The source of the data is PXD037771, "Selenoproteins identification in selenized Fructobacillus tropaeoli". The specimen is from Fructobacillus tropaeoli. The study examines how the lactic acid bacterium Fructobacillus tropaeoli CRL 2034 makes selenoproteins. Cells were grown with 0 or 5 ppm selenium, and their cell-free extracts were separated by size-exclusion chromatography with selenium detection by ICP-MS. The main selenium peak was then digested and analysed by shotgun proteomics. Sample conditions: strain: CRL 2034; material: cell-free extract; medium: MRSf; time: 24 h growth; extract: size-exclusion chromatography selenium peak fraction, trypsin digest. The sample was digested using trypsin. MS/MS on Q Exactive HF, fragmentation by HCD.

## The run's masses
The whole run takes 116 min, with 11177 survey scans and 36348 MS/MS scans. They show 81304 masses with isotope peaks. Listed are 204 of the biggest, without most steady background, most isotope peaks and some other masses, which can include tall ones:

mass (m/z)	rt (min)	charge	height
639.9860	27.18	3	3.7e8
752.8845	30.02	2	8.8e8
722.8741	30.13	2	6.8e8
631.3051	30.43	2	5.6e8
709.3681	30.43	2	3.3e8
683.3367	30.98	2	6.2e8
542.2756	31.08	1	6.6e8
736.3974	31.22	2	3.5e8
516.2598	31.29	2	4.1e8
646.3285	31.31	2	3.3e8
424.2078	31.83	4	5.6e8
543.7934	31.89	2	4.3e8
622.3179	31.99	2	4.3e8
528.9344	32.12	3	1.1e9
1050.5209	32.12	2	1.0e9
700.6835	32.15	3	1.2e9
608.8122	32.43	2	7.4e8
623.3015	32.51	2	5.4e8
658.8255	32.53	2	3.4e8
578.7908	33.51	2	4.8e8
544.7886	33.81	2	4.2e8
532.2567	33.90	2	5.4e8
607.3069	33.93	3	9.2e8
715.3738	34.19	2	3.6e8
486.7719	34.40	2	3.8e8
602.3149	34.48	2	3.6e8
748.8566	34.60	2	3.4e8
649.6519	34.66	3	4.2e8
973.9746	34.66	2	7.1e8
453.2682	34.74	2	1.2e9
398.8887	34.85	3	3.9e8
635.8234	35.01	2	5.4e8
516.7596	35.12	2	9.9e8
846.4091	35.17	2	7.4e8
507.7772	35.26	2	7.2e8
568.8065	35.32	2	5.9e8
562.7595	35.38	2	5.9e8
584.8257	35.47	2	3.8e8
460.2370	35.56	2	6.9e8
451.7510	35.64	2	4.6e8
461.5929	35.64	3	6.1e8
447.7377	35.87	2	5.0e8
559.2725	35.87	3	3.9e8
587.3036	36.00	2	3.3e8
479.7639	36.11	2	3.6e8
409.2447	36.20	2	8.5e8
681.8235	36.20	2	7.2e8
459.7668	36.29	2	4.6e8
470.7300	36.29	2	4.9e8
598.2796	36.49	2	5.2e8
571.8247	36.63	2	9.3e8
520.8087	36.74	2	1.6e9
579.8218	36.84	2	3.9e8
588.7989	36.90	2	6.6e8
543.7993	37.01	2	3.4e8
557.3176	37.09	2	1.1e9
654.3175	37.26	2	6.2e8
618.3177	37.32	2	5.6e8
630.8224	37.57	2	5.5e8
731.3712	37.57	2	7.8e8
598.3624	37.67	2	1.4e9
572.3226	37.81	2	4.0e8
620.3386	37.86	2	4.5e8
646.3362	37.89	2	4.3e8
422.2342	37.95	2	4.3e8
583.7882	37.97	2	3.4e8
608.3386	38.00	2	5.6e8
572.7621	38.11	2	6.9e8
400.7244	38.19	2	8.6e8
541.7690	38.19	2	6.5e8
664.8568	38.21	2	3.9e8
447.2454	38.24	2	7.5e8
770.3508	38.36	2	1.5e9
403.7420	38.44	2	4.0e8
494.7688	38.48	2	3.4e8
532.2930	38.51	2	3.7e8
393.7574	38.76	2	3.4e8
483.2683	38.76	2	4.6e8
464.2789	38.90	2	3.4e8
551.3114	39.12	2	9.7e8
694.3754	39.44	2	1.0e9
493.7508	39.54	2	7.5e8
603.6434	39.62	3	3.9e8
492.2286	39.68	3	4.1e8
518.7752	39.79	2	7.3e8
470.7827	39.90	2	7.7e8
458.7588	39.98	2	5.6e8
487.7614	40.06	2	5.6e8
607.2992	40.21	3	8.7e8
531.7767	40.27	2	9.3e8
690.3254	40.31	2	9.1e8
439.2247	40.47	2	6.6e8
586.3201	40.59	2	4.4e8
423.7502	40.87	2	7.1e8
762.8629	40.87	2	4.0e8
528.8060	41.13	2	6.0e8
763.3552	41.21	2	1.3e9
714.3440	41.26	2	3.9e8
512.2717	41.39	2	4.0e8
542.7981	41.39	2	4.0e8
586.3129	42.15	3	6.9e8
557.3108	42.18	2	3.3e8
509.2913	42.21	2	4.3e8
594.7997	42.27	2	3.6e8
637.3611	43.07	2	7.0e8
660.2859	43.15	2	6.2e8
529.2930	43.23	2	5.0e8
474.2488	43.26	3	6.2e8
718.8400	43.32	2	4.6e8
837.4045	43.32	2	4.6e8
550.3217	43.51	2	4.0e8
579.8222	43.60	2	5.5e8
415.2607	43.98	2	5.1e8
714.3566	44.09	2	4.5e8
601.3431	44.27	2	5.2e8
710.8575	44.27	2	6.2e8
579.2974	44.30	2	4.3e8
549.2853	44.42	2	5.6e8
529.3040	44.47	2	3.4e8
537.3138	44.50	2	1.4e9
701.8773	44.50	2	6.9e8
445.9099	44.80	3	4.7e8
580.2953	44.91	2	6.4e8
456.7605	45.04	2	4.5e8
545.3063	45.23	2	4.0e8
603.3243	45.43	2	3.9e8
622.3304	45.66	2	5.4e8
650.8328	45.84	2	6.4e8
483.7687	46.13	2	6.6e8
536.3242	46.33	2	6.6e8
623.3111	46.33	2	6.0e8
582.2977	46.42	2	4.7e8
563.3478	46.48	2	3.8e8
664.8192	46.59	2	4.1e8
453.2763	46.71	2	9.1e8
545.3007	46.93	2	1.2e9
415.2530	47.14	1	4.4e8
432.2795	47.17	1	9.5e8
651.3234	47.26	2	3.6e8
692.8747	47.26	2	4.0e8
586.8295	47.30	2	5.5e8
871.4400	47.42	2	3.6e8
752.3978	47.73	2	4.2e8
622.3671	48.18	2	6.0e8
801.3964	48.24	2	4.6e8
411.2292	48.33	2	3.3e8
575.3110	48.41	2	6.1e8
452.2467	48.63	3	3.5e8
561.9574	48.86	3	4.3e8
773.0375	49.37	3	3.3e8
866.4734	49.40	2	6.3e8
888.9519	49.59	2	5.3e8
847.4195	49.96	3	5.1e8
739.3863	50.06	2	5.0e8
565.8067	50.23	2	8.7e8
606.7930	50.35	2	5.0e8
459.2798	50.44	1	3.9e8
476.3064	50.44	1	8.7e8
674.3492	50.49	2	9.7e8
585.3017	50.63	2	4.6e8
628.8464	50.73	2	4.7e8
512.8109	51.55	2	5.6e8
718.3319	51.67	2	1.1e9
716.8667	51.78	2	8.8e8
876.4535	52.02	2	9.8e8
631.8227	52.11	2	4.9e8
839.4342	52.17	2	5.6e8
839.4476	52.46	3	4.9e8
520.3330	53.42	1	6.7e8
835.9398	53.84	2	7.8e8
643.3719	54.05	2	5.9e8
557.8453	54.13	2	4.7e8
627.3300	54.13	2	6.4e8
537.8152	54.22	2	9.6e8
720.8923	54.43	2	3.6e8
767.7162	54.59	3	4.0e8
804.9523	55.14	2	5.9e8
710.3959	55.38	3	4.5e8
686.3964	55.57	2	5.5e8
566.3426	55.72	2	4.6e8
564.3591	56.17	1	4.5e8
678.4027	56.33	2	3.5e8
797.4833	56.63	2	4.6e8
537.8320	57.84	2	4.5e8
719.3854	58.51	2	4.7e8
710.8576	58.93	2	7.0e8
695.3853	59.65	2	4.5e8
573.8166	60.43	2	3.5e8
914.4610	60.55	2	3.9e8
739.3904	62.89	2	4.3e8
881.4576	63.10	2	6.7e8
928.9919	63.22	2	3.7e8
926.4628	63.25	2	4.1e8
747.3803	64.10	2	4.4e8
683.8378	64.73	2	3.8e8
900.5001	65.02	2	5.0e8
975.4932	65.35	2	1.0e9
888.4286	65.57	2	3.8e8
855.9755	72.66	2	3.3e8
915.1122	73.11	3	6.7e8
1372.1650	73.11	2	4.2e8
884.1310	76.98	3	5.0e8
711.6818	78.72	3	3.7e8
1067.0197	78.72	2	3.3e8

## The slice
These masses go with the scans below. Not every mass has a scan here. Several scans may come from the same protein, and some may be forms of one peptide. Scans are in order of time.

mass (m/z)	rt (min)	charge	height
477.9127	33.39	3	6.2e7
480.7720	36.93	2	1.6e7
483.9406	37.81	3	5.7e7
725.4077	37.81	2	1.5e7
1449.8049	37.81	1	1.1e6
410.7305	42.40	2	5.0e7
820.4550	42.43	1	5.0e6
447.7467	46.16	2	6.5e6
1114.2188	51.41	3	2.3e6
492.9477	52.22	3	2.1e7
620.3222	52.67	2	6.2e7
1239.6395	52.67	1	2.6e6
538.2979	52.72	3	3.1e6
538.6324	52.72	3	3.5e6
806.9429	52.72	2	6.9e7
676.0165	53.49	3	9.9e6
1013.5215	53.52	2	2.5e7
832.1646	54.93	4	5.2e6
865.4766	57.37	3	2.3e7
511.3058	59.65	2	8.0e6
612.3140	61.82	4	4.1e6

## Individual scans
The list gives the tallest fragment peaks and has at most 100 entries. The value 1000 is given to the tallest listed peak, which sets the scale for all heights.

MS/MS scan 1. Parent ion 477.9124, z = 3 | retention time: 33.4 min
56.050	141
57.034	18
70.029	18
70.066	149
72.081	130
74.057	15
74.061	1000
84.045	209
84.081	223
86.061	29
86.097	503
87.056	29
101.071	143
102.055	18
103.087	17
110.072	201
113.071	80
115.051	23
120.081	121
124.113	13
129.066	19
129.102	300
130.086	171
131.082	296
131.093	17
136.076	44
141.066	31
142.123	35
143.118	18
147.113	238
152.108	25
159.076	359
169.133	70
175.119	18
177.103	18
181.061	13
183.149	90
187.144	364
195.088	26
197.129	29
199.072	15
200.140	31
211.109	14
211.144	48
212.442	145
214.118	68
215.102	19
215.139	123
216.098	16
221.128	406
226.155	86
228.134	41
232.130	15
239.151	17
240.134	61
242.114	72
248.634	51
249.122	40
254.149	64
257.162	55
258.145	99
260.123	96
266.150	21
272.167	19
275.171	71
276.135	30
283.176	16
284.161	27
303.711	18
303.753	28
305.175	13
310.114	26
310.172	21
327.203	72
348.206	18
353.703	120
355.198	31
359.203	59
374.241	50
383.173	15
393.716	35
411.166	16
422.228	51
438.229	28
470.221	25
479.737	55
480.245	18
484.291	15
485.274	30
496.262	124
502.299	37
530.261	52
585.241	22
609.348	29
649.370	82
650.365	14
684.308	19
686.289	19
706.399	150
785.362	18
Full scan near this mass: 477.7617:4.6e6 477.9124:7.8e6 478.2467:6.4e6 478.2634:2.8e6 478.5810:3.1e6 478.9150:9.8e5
Explained peaks:
- 147.11: y1 +K
- 74.06: y1^2
- 275.17: y2 +Q
- 374.24: y3 +V
- 502.30: y4 +Q
- 649.37: y5 +F
- 393.72: y6^2 +H
- 422.23: y7^2 +G
- 479.74: y8^2 +N(+0.98)
- 530.26: y9^2 +T
- 159.08: b2 +TG
- 260.12: b3 +T
- 129.10: y1-18
- 130.09: y1-17
- 257.16: y2-18
- 258.15: y2-17
- 484.29: y4-18
- 485.27: y4-17
- 141.07: b2-18
- 242.11: b3-18
- 355.20: b4-18
- 383.17: b8-18^2
- 131.08: a2
- 232.13: a3
- 187.14: TL-28 internal
- 195.09: GH internal
- 197.13: TL-18 internal
- 200.14: QV-28 internal
- 215.14: TL internal
- 228.13: QV internal
- 276.14: FQ internal
- 310.11: N(+0.98)GH internal
- 411.17: TN(+0.98)GH internal
- 72.08: imm(V)
- 84.05: imm(Q-17)
- 84.08: imm(K-17)
- 86.10: imm(L/I)
- 101.07: imm(Q)
- 110.07: imm(H)
- 120.08: imm(F)
Sequence: TGTLTN(+0.98)GHFQVQK
P(correct): 0.99
Other contenders: -

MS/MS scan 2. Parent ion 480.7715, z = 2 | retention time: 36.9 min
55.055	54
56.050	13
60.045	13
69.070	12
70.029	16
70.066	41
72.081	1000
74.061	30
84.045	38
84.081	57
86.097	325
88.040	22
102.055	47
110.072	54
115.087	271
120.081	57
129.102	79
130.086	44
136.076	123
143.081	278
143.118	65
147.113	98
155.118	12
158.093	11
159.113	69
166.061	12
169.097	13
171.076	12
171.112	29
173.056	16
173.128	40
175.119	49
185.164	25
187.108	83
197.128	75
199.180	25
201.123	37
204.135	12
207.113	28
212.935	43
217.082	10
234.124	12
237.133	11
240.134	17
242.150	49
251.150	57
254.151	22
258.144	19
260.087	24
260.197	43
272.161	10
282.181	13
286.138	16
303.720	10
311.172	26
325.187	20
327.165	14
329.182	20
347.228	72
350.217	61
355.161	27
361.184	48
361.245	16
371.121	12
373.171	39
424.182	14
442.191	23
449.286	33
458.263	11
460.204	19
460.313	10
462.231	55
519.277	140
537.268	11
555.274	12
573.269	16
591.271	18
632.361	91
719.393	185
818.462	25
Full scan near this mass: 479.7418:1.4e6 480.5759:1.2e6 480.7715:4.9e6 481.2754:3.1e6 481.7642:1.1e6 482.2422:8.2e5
Explained peaks:
- 147.11: y1 +K
- 260.20: y2 +I
- 347.23: y3 +S
- 519.28: y5 +GD
- 632.36: y6 +L
- 719.39: y7 +S
- 818.46: y8 +V
- 143.08: b2 +AA
- 242.15: b3 +V
- 329.18: b4 +S
- 129.10: y1-18
- 130.09: y1-17
- 311.17: b4-18
- 115.09: a2
- 143.12: AV-28 internal
- 159.11: VS-28 internal
- 169.10: VS-18 internal
- 171.11: AV internal
- 173.06: GD internal
- 173.13: SL-28 internal
- 187.11: VS internal
- 201.12: SL internal
- 240.13: AVS-18 internal
- 258.14: AVS internal
- 260.09: GDS internal
- 286.14: LGD internal
- 373.17: SLGD internal
- 60.05: imm(S)
- 72.08: imm(V)
- 84.08: imm(K-17)
- 86.10: imm(L/I)
- 88.04: imm(D)
Sequence: AAVSLGDSIK
P(correct): 0.99
Other contenders: -

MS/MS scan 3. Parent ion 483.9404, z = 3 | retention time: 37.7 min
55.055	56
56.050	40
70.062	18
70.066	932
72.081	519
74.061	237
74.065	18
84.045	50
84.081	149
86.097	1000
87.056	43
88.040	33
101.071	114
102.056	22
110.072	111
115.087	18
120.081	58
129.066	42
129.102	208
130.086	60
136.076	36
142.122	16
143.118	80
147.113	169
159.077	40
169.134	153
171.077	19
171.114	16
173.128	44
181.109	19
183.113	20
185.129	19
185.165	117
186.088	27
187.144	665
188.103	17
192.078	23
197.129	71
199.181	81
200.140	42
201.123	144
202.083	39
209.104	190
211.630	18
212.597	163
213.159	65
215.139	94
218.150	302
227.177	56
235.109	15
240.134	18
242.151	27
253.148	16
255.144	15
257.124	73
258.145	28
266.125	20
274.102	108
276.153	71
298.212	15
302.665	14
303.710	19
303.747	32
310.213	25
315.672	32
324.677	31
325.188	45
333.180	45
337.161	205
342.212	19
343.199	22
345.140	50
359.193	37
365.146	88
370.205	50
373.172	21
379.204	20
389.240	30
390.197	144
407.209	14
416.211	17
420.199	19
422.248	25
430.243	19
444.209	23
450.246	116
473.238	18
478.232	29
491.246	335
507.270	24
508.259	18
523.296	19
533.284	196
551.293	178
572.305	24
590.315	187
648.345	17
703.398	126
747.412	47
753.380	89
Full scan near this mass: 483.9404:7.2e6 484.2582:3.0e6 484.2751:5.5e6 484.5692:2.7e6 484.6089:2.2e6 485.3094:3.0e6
Explained peaks:
- 147.11: y1 +K
- 74.06: y1^2
- 218.15: y2 +A
- 333.18: y3 +D
- 390.20: y4 +G
- 491.25: y5 +T
- 590.32: y6 +V
- 703.40: y7 +L
- 209.10: b2 +AH
- 337.16: b3 +Q
- 450.25: b4 +I
- 551.29: b5 +T
- 276.15: b5^2
- 648.35: b6 +P
- 324.68: b6^2
- 747.41: b7 +V
- 129.10: y1-18
- 130.09: y1-17
- 200.14: y2-18
- 201.12: y2-17
- 373.17: y4-17
- 473.24: y5-18
- 572.31: y6-18
- 343.20: y7-18^2
- 533.28: b5-18
- 315.67: b6-18^2
- 181.11: a2
- 422.25: a4
- 523.30: a5
- 159.08: TG internal
- 169.13: PV-28 internal
- 185.17: VL-28 internal
- 187.14: IT-28 internal
- 197.13: PV internal
- 213.16: VL internal
- 215.14: IT internal
- 240.13: VTG-18 internal
- 242.15: QI internal
- 258.15: VTG internal
- 266.13: HQ internal
- 274.10: TGD internal
- 310.21: PVL internal
- 345.14: TGDA internal
- 70.07: imm(P)
- 72.08: imm(V)
- 84.05: imm(Q-17)
- 84.08: imm(K-17)
- 86.10: imm(L/I)
- 88.04: imm(D)
- 101.07: imm(Q)
- 110.07: imm(H)
Sequence: AHQITPVLVTGDAK
P(correct): 0.99
Other contenders: -

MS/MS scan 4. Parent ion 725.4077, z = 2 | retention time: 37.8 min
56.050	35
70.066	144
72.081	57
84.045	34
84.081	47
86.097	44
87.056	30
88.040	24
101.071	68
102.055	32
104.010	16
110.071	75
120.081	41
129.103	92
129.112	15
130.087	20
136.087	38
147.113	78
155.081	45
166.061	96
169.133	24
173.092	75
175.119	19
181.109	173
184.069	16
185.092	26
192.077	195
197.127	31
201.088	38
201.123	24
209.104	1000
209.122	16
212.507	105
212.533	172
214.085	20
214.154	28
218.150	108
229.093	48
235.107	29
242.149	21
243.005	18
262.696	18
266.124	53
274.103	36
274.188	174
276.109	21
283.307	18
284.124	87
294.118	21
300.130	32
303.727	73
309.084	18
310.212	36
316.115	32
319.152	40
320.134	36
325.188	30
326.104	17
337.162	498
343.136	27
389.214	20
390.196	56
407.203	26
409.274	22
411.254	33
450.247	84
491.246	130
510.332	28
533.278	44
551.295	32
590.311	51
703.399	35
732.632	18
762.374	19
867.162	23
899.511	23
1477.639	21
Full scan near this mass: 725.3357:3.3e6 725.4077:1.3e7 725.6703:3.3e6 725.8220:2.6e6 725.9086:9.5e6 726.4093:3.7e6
The same neutral mass as scan 3, at another charge and at about the same time. The peaks in common include that scan's b4, b5, y1, y2, y4, y5, y6 and y7.
Explained peaks:
- 147.11: y1 +K
- 218.15: y2 +A
- 390.20: y4 +GD
- 491.25: y5 +T
- 590.31: y6 +V
- 703.40: y7 +L
- 209.10: b2 +AH
- 337.16: b3 +Q
- 450.25: b4 +I
- 551.30: b5 +T
- 129.10: y1-18
- 130.09: y1-17
- 201.12: y2-17
- 319.15: b3-18
- 320.13: b3-17
- 533.28: b5-18
- 181.11: a2
- 169.13: PV-28 internal
- 197.13: PV internal
- 214.15: QI-28 internal
- 242.15: QI internal
- 266.12: HQ internal
- 274.10: TGD internal
- 310.21: PVL internal
- 510.33: PVLVT internal
- 70.07: imm(P)
- 72.08: imm(V)
- 84.05: imm(Q-17)
- 84.08: imm(K-17)
- 86.10: imm(L/I)
- 88.04: imm(D)
- 101.07: imm(Q)
- 110.07: imm(H)
Sequence: AHQITPVLVTGDAK
P(correct): 0.99
Other contenders: -

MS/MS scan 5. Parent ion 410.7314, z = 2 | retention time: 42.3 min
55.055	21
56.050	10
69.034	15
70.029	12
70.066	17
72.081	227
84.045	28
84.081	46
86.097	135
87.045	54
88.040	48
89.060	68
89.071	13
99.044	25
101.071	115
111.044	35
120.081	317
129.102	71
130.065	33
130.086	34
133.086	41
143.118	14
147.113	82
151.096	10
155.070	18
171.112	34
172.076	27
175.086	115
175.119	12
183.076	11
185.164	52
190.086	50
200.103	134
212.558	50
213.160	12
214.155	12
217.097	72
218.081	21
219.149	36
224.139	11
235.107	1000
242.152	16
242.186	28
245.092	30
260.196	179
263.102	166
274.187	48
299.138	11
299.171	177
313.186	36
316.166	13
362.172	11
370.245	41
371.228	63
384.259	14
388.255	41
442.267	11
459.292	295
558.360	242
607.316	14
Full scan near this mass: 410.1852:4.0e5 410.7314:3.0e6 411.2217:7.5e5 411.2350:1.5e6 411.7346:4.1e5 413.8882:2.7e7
Explained peaks:
- 147.11: y1 +K
- 260.20: y2 +L
- 388.26: y3 +Q
- 459.29: y4 +A
- 558.36: y5 +V
- 263.10: b2 +DF
- 362.17: b3 +V
- 129.10: y1-18
- 130.09: y1-17
- 242.19: y2-18
- 370.25: y3-18
- 371.23: y3-17
- 442.27: y4-17
- 245.09: b2-18
- 88.04: a1
- 235.11: a2
- 143.12: VA-28 internal
- 171.11: VA internal
- 200.10: AQ internal
- 214.16: QL-28 internal
- 242.15: QL internal
- 299.17: VAQ internal
- 313.19: AQL internal
- 72.08: imm(V)
- 84.05: imm(Q-17)
- 84.08: imm(K-17)
- 86.10: imm(L/I)
- 101.07: imm(Q)
- 120.08: imm(F)
Sequence: DFVAQLK
P(correct): 0.99
Other contenders: -

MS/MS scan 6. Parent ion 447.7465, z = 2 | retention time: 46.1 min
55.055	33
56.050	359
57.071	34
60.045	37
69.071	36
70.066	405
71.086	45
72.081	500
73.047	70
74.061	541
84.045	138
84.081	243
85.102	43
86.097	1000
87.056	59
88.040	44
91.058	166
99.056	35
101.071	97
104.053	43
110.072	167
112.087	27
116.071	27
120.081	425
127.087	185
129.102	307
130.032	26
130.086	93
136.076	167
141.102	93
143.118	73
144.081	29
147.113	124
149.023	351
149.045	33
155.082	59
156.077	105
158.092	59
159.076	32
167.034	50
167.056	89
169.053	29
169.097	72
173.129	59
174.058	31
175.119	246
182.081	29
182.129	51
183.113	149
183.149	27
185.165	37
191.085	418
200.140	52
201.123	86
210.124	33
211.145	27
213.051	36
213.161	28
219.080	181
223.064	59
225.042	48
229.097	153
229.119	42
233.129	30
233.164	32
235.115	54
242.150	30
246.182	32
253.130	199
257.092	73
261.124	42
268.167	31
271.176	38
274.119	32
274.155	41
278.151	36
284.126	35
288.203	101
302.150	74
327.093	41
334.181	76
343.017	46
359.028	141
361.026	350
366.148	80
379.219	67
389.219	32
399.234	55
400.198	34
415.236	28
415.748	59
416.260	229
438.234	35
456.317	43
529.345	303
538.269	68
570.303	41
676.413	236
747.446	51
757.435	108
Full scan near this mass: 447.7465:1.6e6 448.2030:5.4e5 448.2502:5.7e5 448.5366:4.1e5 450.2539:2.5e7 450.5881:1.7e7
Explained peaks:
- 175.12: y1 +R
- 288.20: y2 +L
- 416.26: y3 +Q
- 529.35: y4 +L
- 676.41: y5 +F
- 747.45: y6 +A
- 219.08: b2 +M(+15.99)A
- 366.15: b3 +F
- 158.09: y1-17
- 271.18: y2-17
- 399.23: y3-17
- 155.08: b2-64
- 302.15: b3-64
- 415.24: b4-64
- 191.09: a2
- 415.75: p-64^2
- 389.22: FLQ internal
- 84.05: imm(Q-17)
- 86.10: imm(L/I)
- 101.07: imm(Q)
- 104.05: imm(M)
- 112.09: imm(R-17)
- 120.08: imm(F)
Sequence: M(+15.99)AFLQLR
P(correct): 0.99
Other contenders: -

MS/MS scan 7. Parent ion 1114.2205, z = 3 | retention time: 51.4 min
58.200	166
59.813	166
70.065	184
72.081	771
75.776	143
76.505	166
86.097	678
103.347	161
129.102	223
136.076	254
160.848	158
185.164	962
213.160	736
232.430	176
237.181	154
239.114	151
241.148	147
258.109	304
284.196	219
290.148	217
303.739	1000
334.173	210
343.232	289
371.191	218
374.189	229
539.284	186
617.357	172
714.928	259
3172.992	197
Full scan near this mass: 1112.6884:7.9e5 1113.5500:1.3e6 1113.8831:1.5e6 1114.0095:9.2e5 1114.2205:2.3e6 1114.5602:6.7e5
Explained peaks:
- 343.23: y3 +PVK
- 213.16: b2 +VL
- 284.20: b3 +A
- 129.10: y1-18
- 539.28: b6-18
- 185.16: a2
- 258.11: AGE internal
- 371.19: LAGE internal
- 70.07: imm(P)
- 72.08: imm(V)
- 86.10: imm(L/I)
Sequence: VLAGESFPADGTVLSGSSQVDESLM(+15.99)TGESKPVK via the M+2 peak
P(correct): 0.60
Other contenders: -

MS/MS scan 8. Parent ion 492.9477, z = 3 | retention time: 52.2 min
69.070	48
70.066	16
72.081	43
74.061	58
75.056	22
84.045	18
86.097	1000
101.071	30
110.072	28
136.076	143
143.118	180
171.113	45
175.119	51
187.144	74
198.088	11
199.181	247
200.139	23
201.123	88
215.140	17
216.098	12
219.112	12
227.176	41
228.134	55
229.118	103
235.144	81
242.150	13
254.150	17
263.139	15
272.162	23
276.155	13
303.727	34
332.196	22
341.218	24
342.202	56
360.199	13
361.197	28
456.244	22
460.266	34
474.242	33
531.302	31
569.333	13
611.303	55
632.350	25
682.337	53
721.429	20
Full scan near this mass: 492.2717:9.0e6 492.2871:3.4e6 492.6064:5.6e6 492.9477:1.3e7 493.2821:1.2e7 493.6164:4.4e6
Explained peaks:
- 175.12: y1 +R
- 360.20: y3 +AN
- 474.24: y4 +N
- 611.30: y5 +H
- 682.34: y6 +A
- 227.18: b2 +II
- 342.20: b3 +D
- 199.18: a2
- 200.14: IN-28 internal
- 201.12: ID-28 internal
- 228.13: IN internal
- 229.12: ID internal
- 341.22: LIN internal
- 456.24: DLIN internal
- 86.10: imm(L/I)
- 110.07: imm(H)
Sequence: IIDLINLAHNANR
P(correct): 0.99
Other contenders: -

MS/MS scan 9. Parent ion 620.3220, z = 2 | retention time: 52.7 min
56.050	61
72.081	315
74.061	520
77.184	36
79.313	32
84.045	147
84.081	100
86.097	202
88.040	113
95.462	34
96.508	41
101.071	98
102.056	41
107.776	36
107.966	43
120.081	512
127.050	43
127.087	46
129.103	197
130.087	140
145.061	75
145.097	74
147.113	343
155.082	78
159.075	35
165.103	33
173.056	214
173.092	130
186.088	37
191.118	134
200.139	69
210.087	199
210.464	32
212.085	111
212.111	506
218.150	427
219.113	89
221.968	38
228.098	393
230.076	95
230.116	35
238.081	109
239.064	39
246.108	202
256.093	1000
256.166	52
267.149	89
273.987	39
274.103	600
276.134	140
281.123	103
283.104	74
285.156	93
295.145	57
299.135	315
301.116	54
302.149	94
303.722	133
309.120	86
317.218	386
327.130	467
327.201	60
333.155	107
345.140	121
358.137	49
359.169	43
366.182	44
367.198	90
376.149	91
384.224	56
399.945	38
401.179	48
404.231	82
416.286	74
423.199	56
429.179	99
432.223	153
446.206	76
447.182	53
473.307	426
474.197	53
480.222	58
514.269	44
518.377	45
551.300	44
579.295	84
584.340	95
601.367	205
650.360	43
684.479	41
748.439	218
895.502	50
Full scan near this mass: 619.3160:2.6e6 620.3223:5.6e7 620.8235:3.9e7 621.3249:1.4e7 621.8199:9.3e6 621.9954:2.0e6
Explained peaks:
- 147.11: y1 +K
- 218.15: y2 +A
- 317.22: y3 +V
- 416.29: y4 +V
- 473.31: y5 +G
- 601.37: y6 +Q
- 748.44: y7 +F
- 895.50: y8 +F
- 173.06: b2 +DG
- 274.10: b3 +T
- 345.14: b4 +A
- 129.10: y1-18
- 130.09: y1-17
- 200.14: y2-18
- 584.34: y6-17
- 256.09: b3-18
- 327.13: b4-18
- 474.20: b5-18
- 88.04: a1
- 145.06: a2
- 246.11: a3
- 145.10: TA-28 internal
- 155.08: TA-18 internal
- 159.08: GT internal
- 173.09: TA internal
- 186.09: QG internal
- 191.12: AF-28 internal
- 219.11: AF internal
- 230.12: GTA internal
- 256.17: GVV internal
- 267.15: FF-28 internal
- 276.13: FQ internal
- 285.16: QGV internal
- 295.15: FF internal
- 327.20: GVVA internal
- 333.16: FQG internal
- 366.18: AFF internal
- 384.22: QGVV internal
- 432.22: FQGV internal
- 480.22: FFQG internal
- 72.08: imm(V)
- 74.06: imm(T)
- 84.05: imm(Q-17)
- 84.08: imm(K-17)
- 101.07: imm(Q)
- 120.08: imm(F)
Sequence: DGTAFFQGVVAK
P(correct): 0.99
Other contenders: -

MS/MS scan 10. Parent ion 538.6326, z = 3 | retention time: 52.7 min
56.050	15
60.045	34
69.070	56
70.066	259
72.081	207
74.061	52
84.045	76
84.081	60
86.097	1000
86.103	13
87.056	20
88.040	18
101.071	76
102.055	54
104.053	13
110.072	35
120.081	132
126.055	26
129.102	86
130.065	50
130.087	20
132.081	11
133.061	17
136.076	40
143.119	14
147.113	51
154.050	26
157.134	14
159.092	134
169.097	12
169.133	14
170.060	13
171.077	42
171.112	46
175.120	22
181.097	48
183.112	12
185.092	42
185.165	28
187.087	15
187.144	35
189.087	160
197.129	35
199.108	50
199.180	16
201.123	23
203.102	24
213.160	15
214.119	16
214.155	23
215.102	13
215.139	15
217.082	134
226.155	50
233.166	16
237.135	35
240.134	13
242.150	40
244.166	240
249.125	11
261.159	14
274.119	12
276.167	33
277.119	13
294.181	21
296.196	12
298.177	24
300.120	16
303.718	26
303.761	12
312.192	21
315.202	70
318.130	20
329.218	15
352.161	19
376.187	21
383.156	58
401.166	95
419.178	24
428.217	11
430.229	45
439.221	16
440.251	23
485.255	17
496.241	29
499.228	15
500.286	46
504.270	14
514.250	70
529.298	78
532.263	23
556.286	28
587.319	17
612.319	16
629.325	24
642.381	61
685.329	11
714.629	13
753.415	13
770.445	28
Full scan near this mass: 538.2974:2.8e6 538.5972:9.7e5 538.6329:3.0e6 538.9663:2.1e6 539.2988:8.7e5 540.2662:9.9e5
Explained peaks:
- 147.11: y1 +K
- 74.06: y1^2
- 244.17: y2 +P
- 315.20: y3 +A
- 430.23: y4 +D
- 529.30: y5 +V
- 642.38: y6 +I
- 770.45: y7 +Q
- 217.08: b2 +SE
- 318.13: b3 +T
- 419.18: b4 +T
- 532.26: b5 +I
- 129.10: y1-18
- 130.09: y1-17
- 226.16: y2-18
- 298.18: y3-17
- 753.42: y7-17
- 300.12: b3-18
- 401.17: b4-18
- 514.25: b5-18
- 60.05: a1
- 189.09: a2
- 504.27: a5
- 169.10: AP internal
- 171.11: PT-28 internal
- 181.10: PT-18 internal
- 185.09: TT-18 internal
- 185.17: IV-28 internal
- 187.14: TI-28 internal
- 197.13: TI-18 internal
- 199.11: PT internal
- 203.10: TT internal
- 213.16: IV internal
- 214.16: IQ-28 internal
- 215.10: VD internal
- 215.14: TI internal
- 242.15: IQ internal
- 294.18: TIP-18 internal
- 312.19: TIP internal
- 440.25: PTIQ internal
- 70.07: imm(P)
- 72.08: imm(V)
- 84.05: imm(E-18)
- 84.08: imm(K-17)
- 86.10: imm(L/I)
- 88.04: imm(D)
- 101.07: imm(Q)
- 102.06: imm(E)
Sequence: SETTIPTIQIVDAPK via the M+1 peak
P(correct): 0.99
Other contenders: -

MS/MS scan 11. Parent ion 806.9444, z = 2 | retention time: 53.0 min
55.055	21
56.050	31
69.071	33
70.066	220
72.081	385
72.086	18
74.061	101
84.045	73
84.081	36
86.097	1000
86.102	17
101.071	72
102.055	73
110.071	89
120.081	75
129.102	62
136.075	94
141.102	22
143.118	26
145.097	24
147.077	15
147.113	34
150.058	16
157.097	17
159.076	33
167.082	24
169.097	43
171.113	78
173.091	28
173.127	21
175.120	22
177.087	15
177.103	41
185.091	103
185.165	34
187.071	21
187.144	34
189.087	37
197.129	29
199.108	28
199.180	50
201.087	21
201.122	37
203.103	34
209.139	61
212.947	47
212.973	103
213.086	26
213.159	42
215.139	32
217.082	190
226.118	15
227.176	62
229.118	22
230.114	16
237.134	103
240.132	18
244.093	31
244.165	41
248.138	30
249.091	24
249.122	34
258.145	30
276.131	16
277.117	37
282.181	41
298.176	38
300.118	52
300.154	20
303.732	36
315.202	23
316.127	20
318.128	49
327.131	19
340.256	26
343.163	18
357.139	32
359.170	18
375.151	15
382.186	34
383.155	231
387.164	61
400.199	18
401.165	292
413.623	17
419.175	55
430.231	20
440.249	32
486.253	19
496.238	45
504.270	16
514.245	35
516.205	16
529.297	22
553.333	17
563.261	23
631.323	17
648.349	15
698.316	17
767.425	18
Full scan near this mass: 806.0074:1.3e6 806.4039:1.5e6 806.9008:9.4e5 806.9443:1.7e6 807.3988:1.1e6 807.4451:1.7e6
Explained peaks:
- 147.11: y1 +K
- 244.17: y2 +P
- 315.20: y3 +A
- 430.23: y4 +D
- 529.30: y5 +V
- 217.08: b2 +SE
- 318.13: b3 +T
- 419.18: b4 +T
- 129.10: y1-18
- 298.18: y3-17
- 300.12: b3-18
- 401.17: b4-18
- 514.25: b5-18
- 189.09: a2
- 141.10: AP-28 internal
- 159.08: DA-28 internal
- 169.10: AP internal
- 171.11: PT-28 internal
- 185.09: TT-18 internal
- 185.17: IV-28 internal
- 187.07: DA internal
- 187.14: TI-28 internal
- 197.13: TI-18 internal
- 199.11: PT internal
- 203.10: TT internal
- 213.16: IV internal
- 215.14: TI internal
- 440.25: PTIQ internal
- 553.33: PTIQI internal
- 70.07: imm(P)
- 72.08: imm(V)
- 74.06: imm(T)
- 84.05: imm(E-18)
- 84.08: imm(K-17)
- 86.10: imm(L/I)
- 101.07: imm(Q)
- 102.06: imm(E)
Sequence: SETTIPTIQIVDAPK
P(correct): 0.99
Other contenders: -

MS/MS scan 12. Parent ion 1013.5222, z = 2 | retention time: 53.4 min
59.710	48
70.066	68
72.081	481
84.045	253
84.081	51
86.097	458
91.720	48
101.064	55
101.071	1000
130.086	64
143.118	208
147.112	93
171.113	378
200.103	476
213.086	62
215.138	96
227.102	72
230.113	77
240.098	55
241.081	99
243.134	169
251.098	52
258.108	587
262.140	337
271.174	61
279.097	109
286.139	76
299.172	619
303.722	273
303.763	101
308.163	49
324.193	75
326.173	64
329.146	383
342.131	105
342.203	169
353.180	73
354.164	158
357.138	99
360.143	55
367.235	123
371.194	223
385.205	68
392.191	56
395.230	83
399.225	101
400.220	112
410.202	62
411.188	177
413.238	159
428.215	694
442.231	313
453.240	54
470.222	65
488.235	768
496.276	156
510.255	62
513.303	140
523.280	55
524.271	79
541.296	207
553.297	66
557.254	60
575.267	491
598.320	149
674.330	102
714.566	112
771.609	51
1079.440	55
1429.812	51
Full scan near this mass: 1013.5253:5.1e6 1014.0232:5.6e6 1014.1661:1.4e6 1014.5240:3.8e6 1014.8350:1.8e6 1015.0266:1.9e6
Explained peaks:
- 147.11: y1 +K
- 262.14: y2 +D
- 488.24: y4 +PE
- 575.27: y5 +S
- 674.33: y6 +V
- 171.11: b2 +VA
- 299.17: b3 +Q
- 428.22: b4 +E
- 541.30: b5 +L
- 598.32: b6 +G
- 130.09: y1-17
- 470.22: y4-18
- 557.25: y5-18
- 410.20: b4-18
- 411.19: b4-17
- 524.27: b5-17
- 143.12: a2
- 271.17: a3
- 400.22: a4
- 513.30: a5
- 200.10: AQ internal
- 215.14: EL-28 internal
- 227.10: PE internal
- 230.11: QE-28 internal
- 240.10: QE-18 internal
- 243.13: EL internal
- 258.11: QE internal
- 286.14: GID internal
- 329.15: AQE internal
- 342.13: PED internal
- 353.18: QEL-18 internal
- 371.19: QEL internal
- 385.21: GIDV internal
- 399.23: LGID internal
- 413.24: ELGI internal
- 442.23: AQEL internal
- 70.07: imm(P)
- 72.08: imm(V)
- 84.05: imm(E-18)
- 84.08: imm(K-17)
- 86.10: imm(L/I)
- 101.07: imm(Q)
Sequence: VAQELGIDVVQAEVSPEDK
P(correct): 0.99
Other contenders: -

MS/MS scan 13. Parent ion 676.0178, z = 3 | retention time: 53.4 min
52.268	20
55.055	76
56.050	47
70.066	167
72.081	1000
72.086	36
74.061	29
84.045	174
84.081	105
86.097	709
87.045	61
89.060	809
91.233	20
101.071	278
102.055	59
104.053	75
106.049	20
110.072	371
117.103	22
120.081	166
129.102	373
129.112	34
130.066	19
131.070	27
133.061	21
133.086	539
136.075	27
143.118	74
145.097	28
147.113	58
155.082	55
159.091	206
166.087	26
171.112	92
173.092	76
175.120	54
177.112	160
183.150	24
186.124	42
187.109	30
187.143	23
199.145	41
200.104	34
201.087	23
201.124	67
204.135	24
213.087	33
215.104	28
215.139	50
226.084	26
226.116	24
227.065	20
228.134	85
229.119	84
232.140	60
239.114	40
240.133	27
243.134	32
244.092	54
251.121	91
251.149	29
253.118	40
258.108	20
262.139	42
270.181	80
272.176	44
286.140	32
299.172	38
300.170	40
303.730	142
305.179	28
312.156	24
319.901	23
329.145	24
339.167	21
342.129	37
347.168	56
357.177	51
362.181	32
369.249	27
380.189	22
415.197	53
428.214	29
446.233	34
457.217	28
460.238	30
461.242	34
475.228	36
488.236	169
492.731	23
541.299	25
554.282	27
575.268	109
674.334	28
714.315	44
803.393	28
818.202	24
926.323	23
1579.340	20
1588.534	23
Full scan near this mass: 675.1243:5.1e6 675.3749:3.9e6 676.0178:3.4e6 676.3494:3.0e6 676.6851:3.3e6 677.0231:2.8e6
The same neutral mass as scan 12, at another charge and at about the same time. Recurring here: scan 12's b3, b4, b5, y1, y2, y4, y5 and y6.
Explained peaks:
- 147.11: y1 +K
- 74.06: y1^2
- 262.14: y2 +D
- 488.24: y4 +PE
- 575.27: y5 +S
- 674.33: y6 +V
- 171.11: b2 +VA
- 299.17: b3 +Q
- 428.21: b4 +E
- 541.30: b5 +L
- 129.10: y1-18
- 492.73: y9-18^2
- 143.12: a2
- 286.14: GID internal
- 329.15: AQE internal
- 342.13: PED internal
- 70.07: imm(P)
- 72.08: imm(V)
- 84.05: imm(E-18)
- 84.08: imm(K-17)
- 86.10: imm(L/I)
- 101.07: imm(Q)
- 102.06: imm(E)
Sequence: VAQELGIDVVQAEVSPEDK
P(correct): 0.99
Other contenders: -

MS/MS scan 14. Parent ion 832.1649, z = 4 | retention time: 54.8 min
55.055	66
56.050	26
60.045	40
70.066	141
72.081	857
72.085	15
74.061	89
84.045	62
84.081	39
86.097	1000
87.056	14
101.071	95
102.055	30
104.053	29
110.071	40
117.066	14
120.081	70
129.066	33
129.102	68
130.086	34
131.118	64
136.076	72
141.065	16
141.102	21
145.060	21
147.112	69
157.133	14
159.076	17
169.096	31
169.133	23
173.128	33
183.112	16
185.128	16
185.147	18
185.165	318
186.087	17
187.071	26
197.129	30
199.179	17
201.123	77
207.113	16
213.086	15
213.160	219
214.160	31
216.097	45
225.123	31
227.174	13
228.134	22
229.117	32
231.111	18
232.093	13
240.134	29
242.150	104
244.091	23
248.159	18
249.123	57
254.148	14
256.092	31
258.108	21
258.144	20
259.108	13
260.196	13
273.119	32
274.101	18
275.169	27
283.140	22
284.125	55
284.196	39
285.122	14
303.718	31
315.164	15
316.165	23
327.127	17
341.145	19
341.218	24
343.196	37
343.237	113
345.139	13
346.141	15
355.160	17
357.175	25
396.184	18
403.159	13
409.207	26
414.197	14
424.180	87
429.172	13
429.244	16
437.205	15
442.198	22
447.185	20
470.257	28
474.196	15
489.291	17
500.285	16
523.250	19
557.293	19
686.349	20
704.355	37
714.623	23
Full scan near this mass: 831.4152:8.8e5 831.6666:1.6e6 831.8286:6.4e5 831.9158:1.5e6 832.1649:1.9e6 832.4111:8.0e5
Explained peaks:
- 147.11: y1 +K
- 74.06: y1^2
- 343.24: y3 +PV
- 213.16: b2 +VL
- 284.20: b3 +A
- 341.22: b4 +G
- 470.26: b5 +E
- 557.29: b6 +S
- 704.36: b7 +F
- 129.10: y1-18
- 130.09: y1-17
- 686.35: b7-18
- 185.17: a2
- 117.07: SG-28 internal
- 129.07: AG internal
- 141.07: GT-18 internal
- 141.10: PA-28 internal
- 145.06: SG internal
- 157.13: LA-28 internal
- 159.08: GT internal
- 169.10: PA internal
- 169.13: PV-28 internal
- 173.13: TV-28 internal
- 183.11: TV-18 internal
- 185.13: LA internal
- 187.07: GE internal
- 197.13: PV internal
- 201.12: TV internal
- 216.10: SQ internal
- 228.13: QV internal
- 232.09: SGS internal
- 240.13: GTV-18 internal
- 242.15: LAG internal
- 244.09: ADG internal
- 256.09: GES-18 internal
- 258.11: AGE internal
- 258.14: GTV internal
- 274.10: GES internal
- 284.13: PAD internal
- 315.16: SQV internal
- 316.17: FPA internal
- 341.15: PADG internal
- 345.14: AGES internal
- 60.05: imm(S)
- 70.07: imm(P)
- 72.08: imm(V)
- 84.05: imm(E-18)
- 84.08: imm(K-17)
- 86.10: imm(L/I)
- 101.07: imm(Q)
- 102.06: imm(E)
- 104.05: imm(M)
- 120.08: imm(F)
Sequence: VLAGESFPADGTVLSGSSQVDESLMTGESKPVK via the M+3 peak
P(correct): 0.40
Other contenders: -

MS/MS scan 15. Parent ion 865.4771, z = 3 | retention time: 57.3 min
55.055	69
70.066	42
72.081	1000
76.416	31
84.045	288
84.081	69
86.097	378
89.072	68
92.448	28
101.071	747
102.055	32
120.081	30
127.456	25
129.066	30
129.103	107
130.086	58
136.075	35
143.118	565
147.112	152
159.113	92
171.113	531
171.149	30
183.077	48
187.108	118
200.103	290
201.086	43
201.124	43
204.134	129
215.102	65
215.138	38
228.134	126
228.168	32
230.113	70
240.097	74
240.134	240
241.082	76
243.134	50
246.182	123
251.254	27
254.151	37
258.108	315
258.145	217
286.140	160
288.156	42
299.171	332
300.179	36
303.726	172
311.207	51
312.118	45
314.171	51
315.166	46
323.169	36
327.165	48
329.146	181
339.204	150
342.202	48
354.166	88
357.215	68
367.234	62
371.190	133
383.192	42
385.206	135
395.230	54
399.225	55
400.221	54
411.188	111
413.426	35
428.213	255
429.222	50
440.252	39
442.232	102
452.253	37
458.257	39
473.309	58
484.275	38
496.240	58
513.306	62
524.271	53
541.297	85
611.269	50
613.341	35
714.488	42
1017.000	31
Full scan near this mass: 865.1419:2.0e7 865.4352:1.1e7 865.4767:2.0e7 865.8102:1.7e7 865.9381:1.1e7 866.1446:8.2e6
Explained peaks:
- 147.11: y1 +K
- 246.18: y2 +V
- 473.31: y4 +NL
- 714.49: y6 +KI
- 171.11: b2 +VA
- 299.17: b3 +Q
- 428.21: b4 +E
- 541.30: b5 +L
- 129.10: y1-18
- 130.09: y1-17
- 228.17: y2-18
- 411.19: b4-17
- 524.27: b5-17
- 143.12: a2
- 400.22: a4
- 513.31: a5
- 286.14: GID internal
- 314.17: DVV internal
- 329.15: AQE internal
- 357.22: DKI internal
- 371.19: QEL internal
- 385.21: GIDV internal
- 399.23: LGID internal
- 442.23: AQEL internal
- 70.07: imm(P)
- 72.08: imm(V)
- 84.05: imm(E-18)
- 84.08: imm(K-17)
- 86.10: imm(L/I)
- 101.07: imm(Q)
- 102.06: imm(E)
Sequence: VAQELGIDVVQAEVSPEDKINLVK via the M+1 peak
P(correct): 0.90
Other contenders: -

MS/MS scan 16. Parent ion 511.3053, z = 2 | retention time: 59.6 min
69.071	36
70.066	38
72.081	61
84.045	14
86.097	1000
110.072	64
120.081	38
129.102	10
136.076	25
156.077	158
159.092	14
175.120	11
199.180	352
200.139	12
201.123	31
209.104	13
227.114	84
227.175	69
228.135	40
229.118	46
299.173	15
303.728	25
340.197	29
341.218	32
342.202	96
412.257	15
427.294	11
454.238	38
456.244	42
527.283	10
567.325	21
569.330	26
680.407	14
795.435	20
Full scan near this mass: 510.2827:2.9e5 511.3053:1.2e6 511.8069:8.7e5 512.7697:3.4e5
Against scan 8, the neutral mass is about 455.23 Da lighter. The peaks in common include scan 8's b2 and b3. Moved by the same mass: scan 8's y5 to 156.08 (y1 here), y6 to 227.11 (y2 here).
Explained peaks:
- 156.08: y1 +H
- 227.11: y2 +A
- 340.20: y3 +L
- 454.24: y4 +N
- 567.33: y5 +I
- 680.41: y6 +L
- 795.44: y7 +D
- 227.18: b2 +II
- 342.20: b3 +D
- 209.10: y2-18
- 199.18: a2
- 200.14: IN-28 internal
- 201.12: ID-28 internal
- 228.14: IN internal
- 229.12: ID internal
- 299.17: NLA internal
- 341.22: LIN internal
- 412.26: INLA internal
- 456.24: DLIN internal
- 86.10: imm(L/I)
- 110.07: imm(H)
Sequence: IIDLINLAH
P(correct): 0.99
Other contenders: -

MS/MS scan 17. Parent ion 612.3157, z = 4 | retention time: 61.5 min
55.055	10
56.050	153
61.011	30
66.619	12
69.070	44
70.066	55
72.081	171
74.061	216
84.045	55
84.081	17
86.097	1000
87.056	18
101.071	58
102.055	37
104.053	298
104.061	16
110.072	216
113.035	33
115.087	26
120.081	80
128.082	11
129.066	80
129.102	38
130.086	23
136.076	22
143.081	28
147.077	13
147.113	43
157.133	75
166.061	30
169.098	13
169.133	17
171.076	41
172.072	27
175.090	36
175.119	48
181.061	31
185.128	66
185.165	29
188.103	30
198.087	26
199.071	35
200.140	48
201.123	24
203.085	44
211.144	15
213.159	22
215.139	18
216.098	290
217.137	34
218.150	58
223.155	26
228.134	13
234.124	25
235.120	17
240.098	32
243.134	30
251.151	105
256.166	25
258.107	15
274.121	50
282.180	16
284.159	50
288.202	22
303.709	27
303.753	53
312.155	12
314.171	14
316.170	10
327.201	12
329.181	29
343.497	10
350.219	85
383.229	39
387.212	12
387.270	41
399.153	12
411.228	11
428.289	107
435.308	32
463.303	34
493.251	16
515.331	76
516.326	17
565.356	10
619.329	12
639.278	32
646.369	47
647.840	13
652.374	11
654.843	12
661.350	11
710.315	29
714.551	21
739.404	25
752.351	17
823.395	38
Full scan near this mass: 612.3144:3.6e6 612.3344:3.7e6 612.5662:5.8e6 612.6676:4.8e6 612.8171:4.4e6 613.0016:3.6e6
Explained peaks:
- 147.11: y1 +K
- 74.06: y1^2
- 218.15: y2 +A
- 428.29: y4 +PL
- 565.36: y5 +H
- 652.37: y6 +S
- 739.40: y7 +S
- 619.33: y11^2
- 654.84: y12^2 +A
- 201.12: b2 +IS
- 639.28: b6
- 752.35: b7 +L
- 823.40: b8 +A
- 129.10: y1-18
- 130.09: y1-17
- 200.14: y2-18
- 115.09: AA-28 internal
- 143.08: AA internal
- 157.13: AL-28 internal
- 175.09: MA-28 internal
- 185.13: AL internal
- 188.10: QS-28 internal
- 198.09: QS-18 internal
- 203.09: MA internal
- 211.14: PL internal
- 215.14: LE-28 internal
- 216.10: QS internal
- 235.12: HP internal
- 240.10: EQ-18 internal
- 243.13: LE internal
- 256.17: ALA internal
- 258.11: EQ internal
- 274.12: MAA internal
- 282.18: PLA internal
- 314.17: ALE internal
- 316.17: AIM internal
- 70.07: imm(P)
- 84.05: imm(E-18)
- 84.08: imm(K-17)
- 86.10: imm(L/I)
- 101.07: imm(Q)
- 102.06: imm(E)
- 104.05: imm(M)
- 110.07: imm(H)
Sequence: ISDHDALAIMAALEQQSSHPLAK
P(correct): 0.99
Other contenders: -

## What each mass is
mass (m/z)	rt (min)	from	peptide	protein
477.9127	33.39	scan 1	TGTLTN(+0.98)GHFQVQK	P-type Cu(+) transporter (A0A3F3HHY2)
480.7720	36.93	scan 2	AAVSLGDSIK	P-type Cu(+) transporter (A0A3F3HHY2)
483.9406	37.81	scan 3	AHQITPVLVTGDAK	P-type Cu(+) transporter (A0A3F3HHY2)
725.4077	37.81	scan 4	AHQITPVLVTGDAK	P-type Cu(+) transporter (A0A3F3HHY2)
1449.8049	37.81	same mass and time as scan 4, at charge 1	AHQITPVLVTGDAK	P-type Cu(+) transporter (A0A3F3HHY2)
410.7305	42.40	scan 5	DFVAQLK	P-type Cu(+) transporter (A0A3F3HHY2)
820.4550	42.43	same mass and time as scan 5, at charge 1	DFVAQLK	P-type Cu(+) transporter (A0A3F3HHY2)
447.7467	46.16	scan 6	M(+15.99)AFLQLR	asnS
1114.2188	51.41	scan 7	VLAGESFPADGTVLSGSSQVDESLM(+15.99)TGESKPVK via the M+2 peak (uncertain)	P-type Cu(+) transporter (A0A3F3HHY2), if the peptide is right
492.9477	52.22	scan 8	IIDLINLAHNANR	P-type Cu(+) transporter (A0A3F3HHY2)
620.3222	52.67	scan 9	DGTAFFQGVVAK	asnS
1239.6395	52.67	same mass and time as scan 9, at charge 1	DGTAFFQGVVAK	asnS
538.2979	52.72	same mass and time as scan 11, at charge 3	SETTIPTIQIVDAPK	asnS
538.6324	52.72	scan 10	SETTIPTIQIVDAPK via the M+1 peak	asnS
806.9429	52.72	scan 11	SETTIPTIQIVDAPK	asnS
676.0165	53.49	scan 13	VAQELGIDVVQAEVSPEDK	P-type Cu(+) transporter (A0A3F3HHY2)
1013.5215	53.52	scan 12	VAQELGIDVVQAEVSPEDK	P-type Cu(+) transporter (A0A3F3HHY2)
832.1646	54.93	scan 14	VLAGESFPADGTVLSGSSQVDESLMTGESKPVK via the M+3 peak (only a guess)	P-type Cu(+) transporter (A0A3F3HHY2), if the peptide is right
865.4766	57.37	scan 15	VAQELGIDVVQAEVSPEDKINLVK via the M+1 peak	P-type Cu(+) transporter (A0A3F3HHY2)
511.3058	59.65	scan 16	IIDLINLAH	P-type Cu(+) transporter (A0A3F3HHY2)
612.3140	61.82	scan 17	ISDHDALAIMAALEQQSSHPLAK	P-type Cu(+) transporter (A0A3F3HHY2)

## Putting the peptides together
- Scans 1, 2, 3, 4, 5, 8, 12, 13, 15, 16 and 17: 9 peptides of P-type Cu(+) transporter (FTRO_0100060, A0A3F3HHY2). These scans cover residues 518-530, 536-558, 629-638, 643-663, 669-692 and 745-757 of its 813 residues. Scans 7 and 14 may belong here too.
- Scans 6, 9, 10 and 11: 3 peptides of Asparagine--tRNA ligase (asnS, A0A3F3H614). These scans cover residues 2-16 and 37-55 of its 470 residues.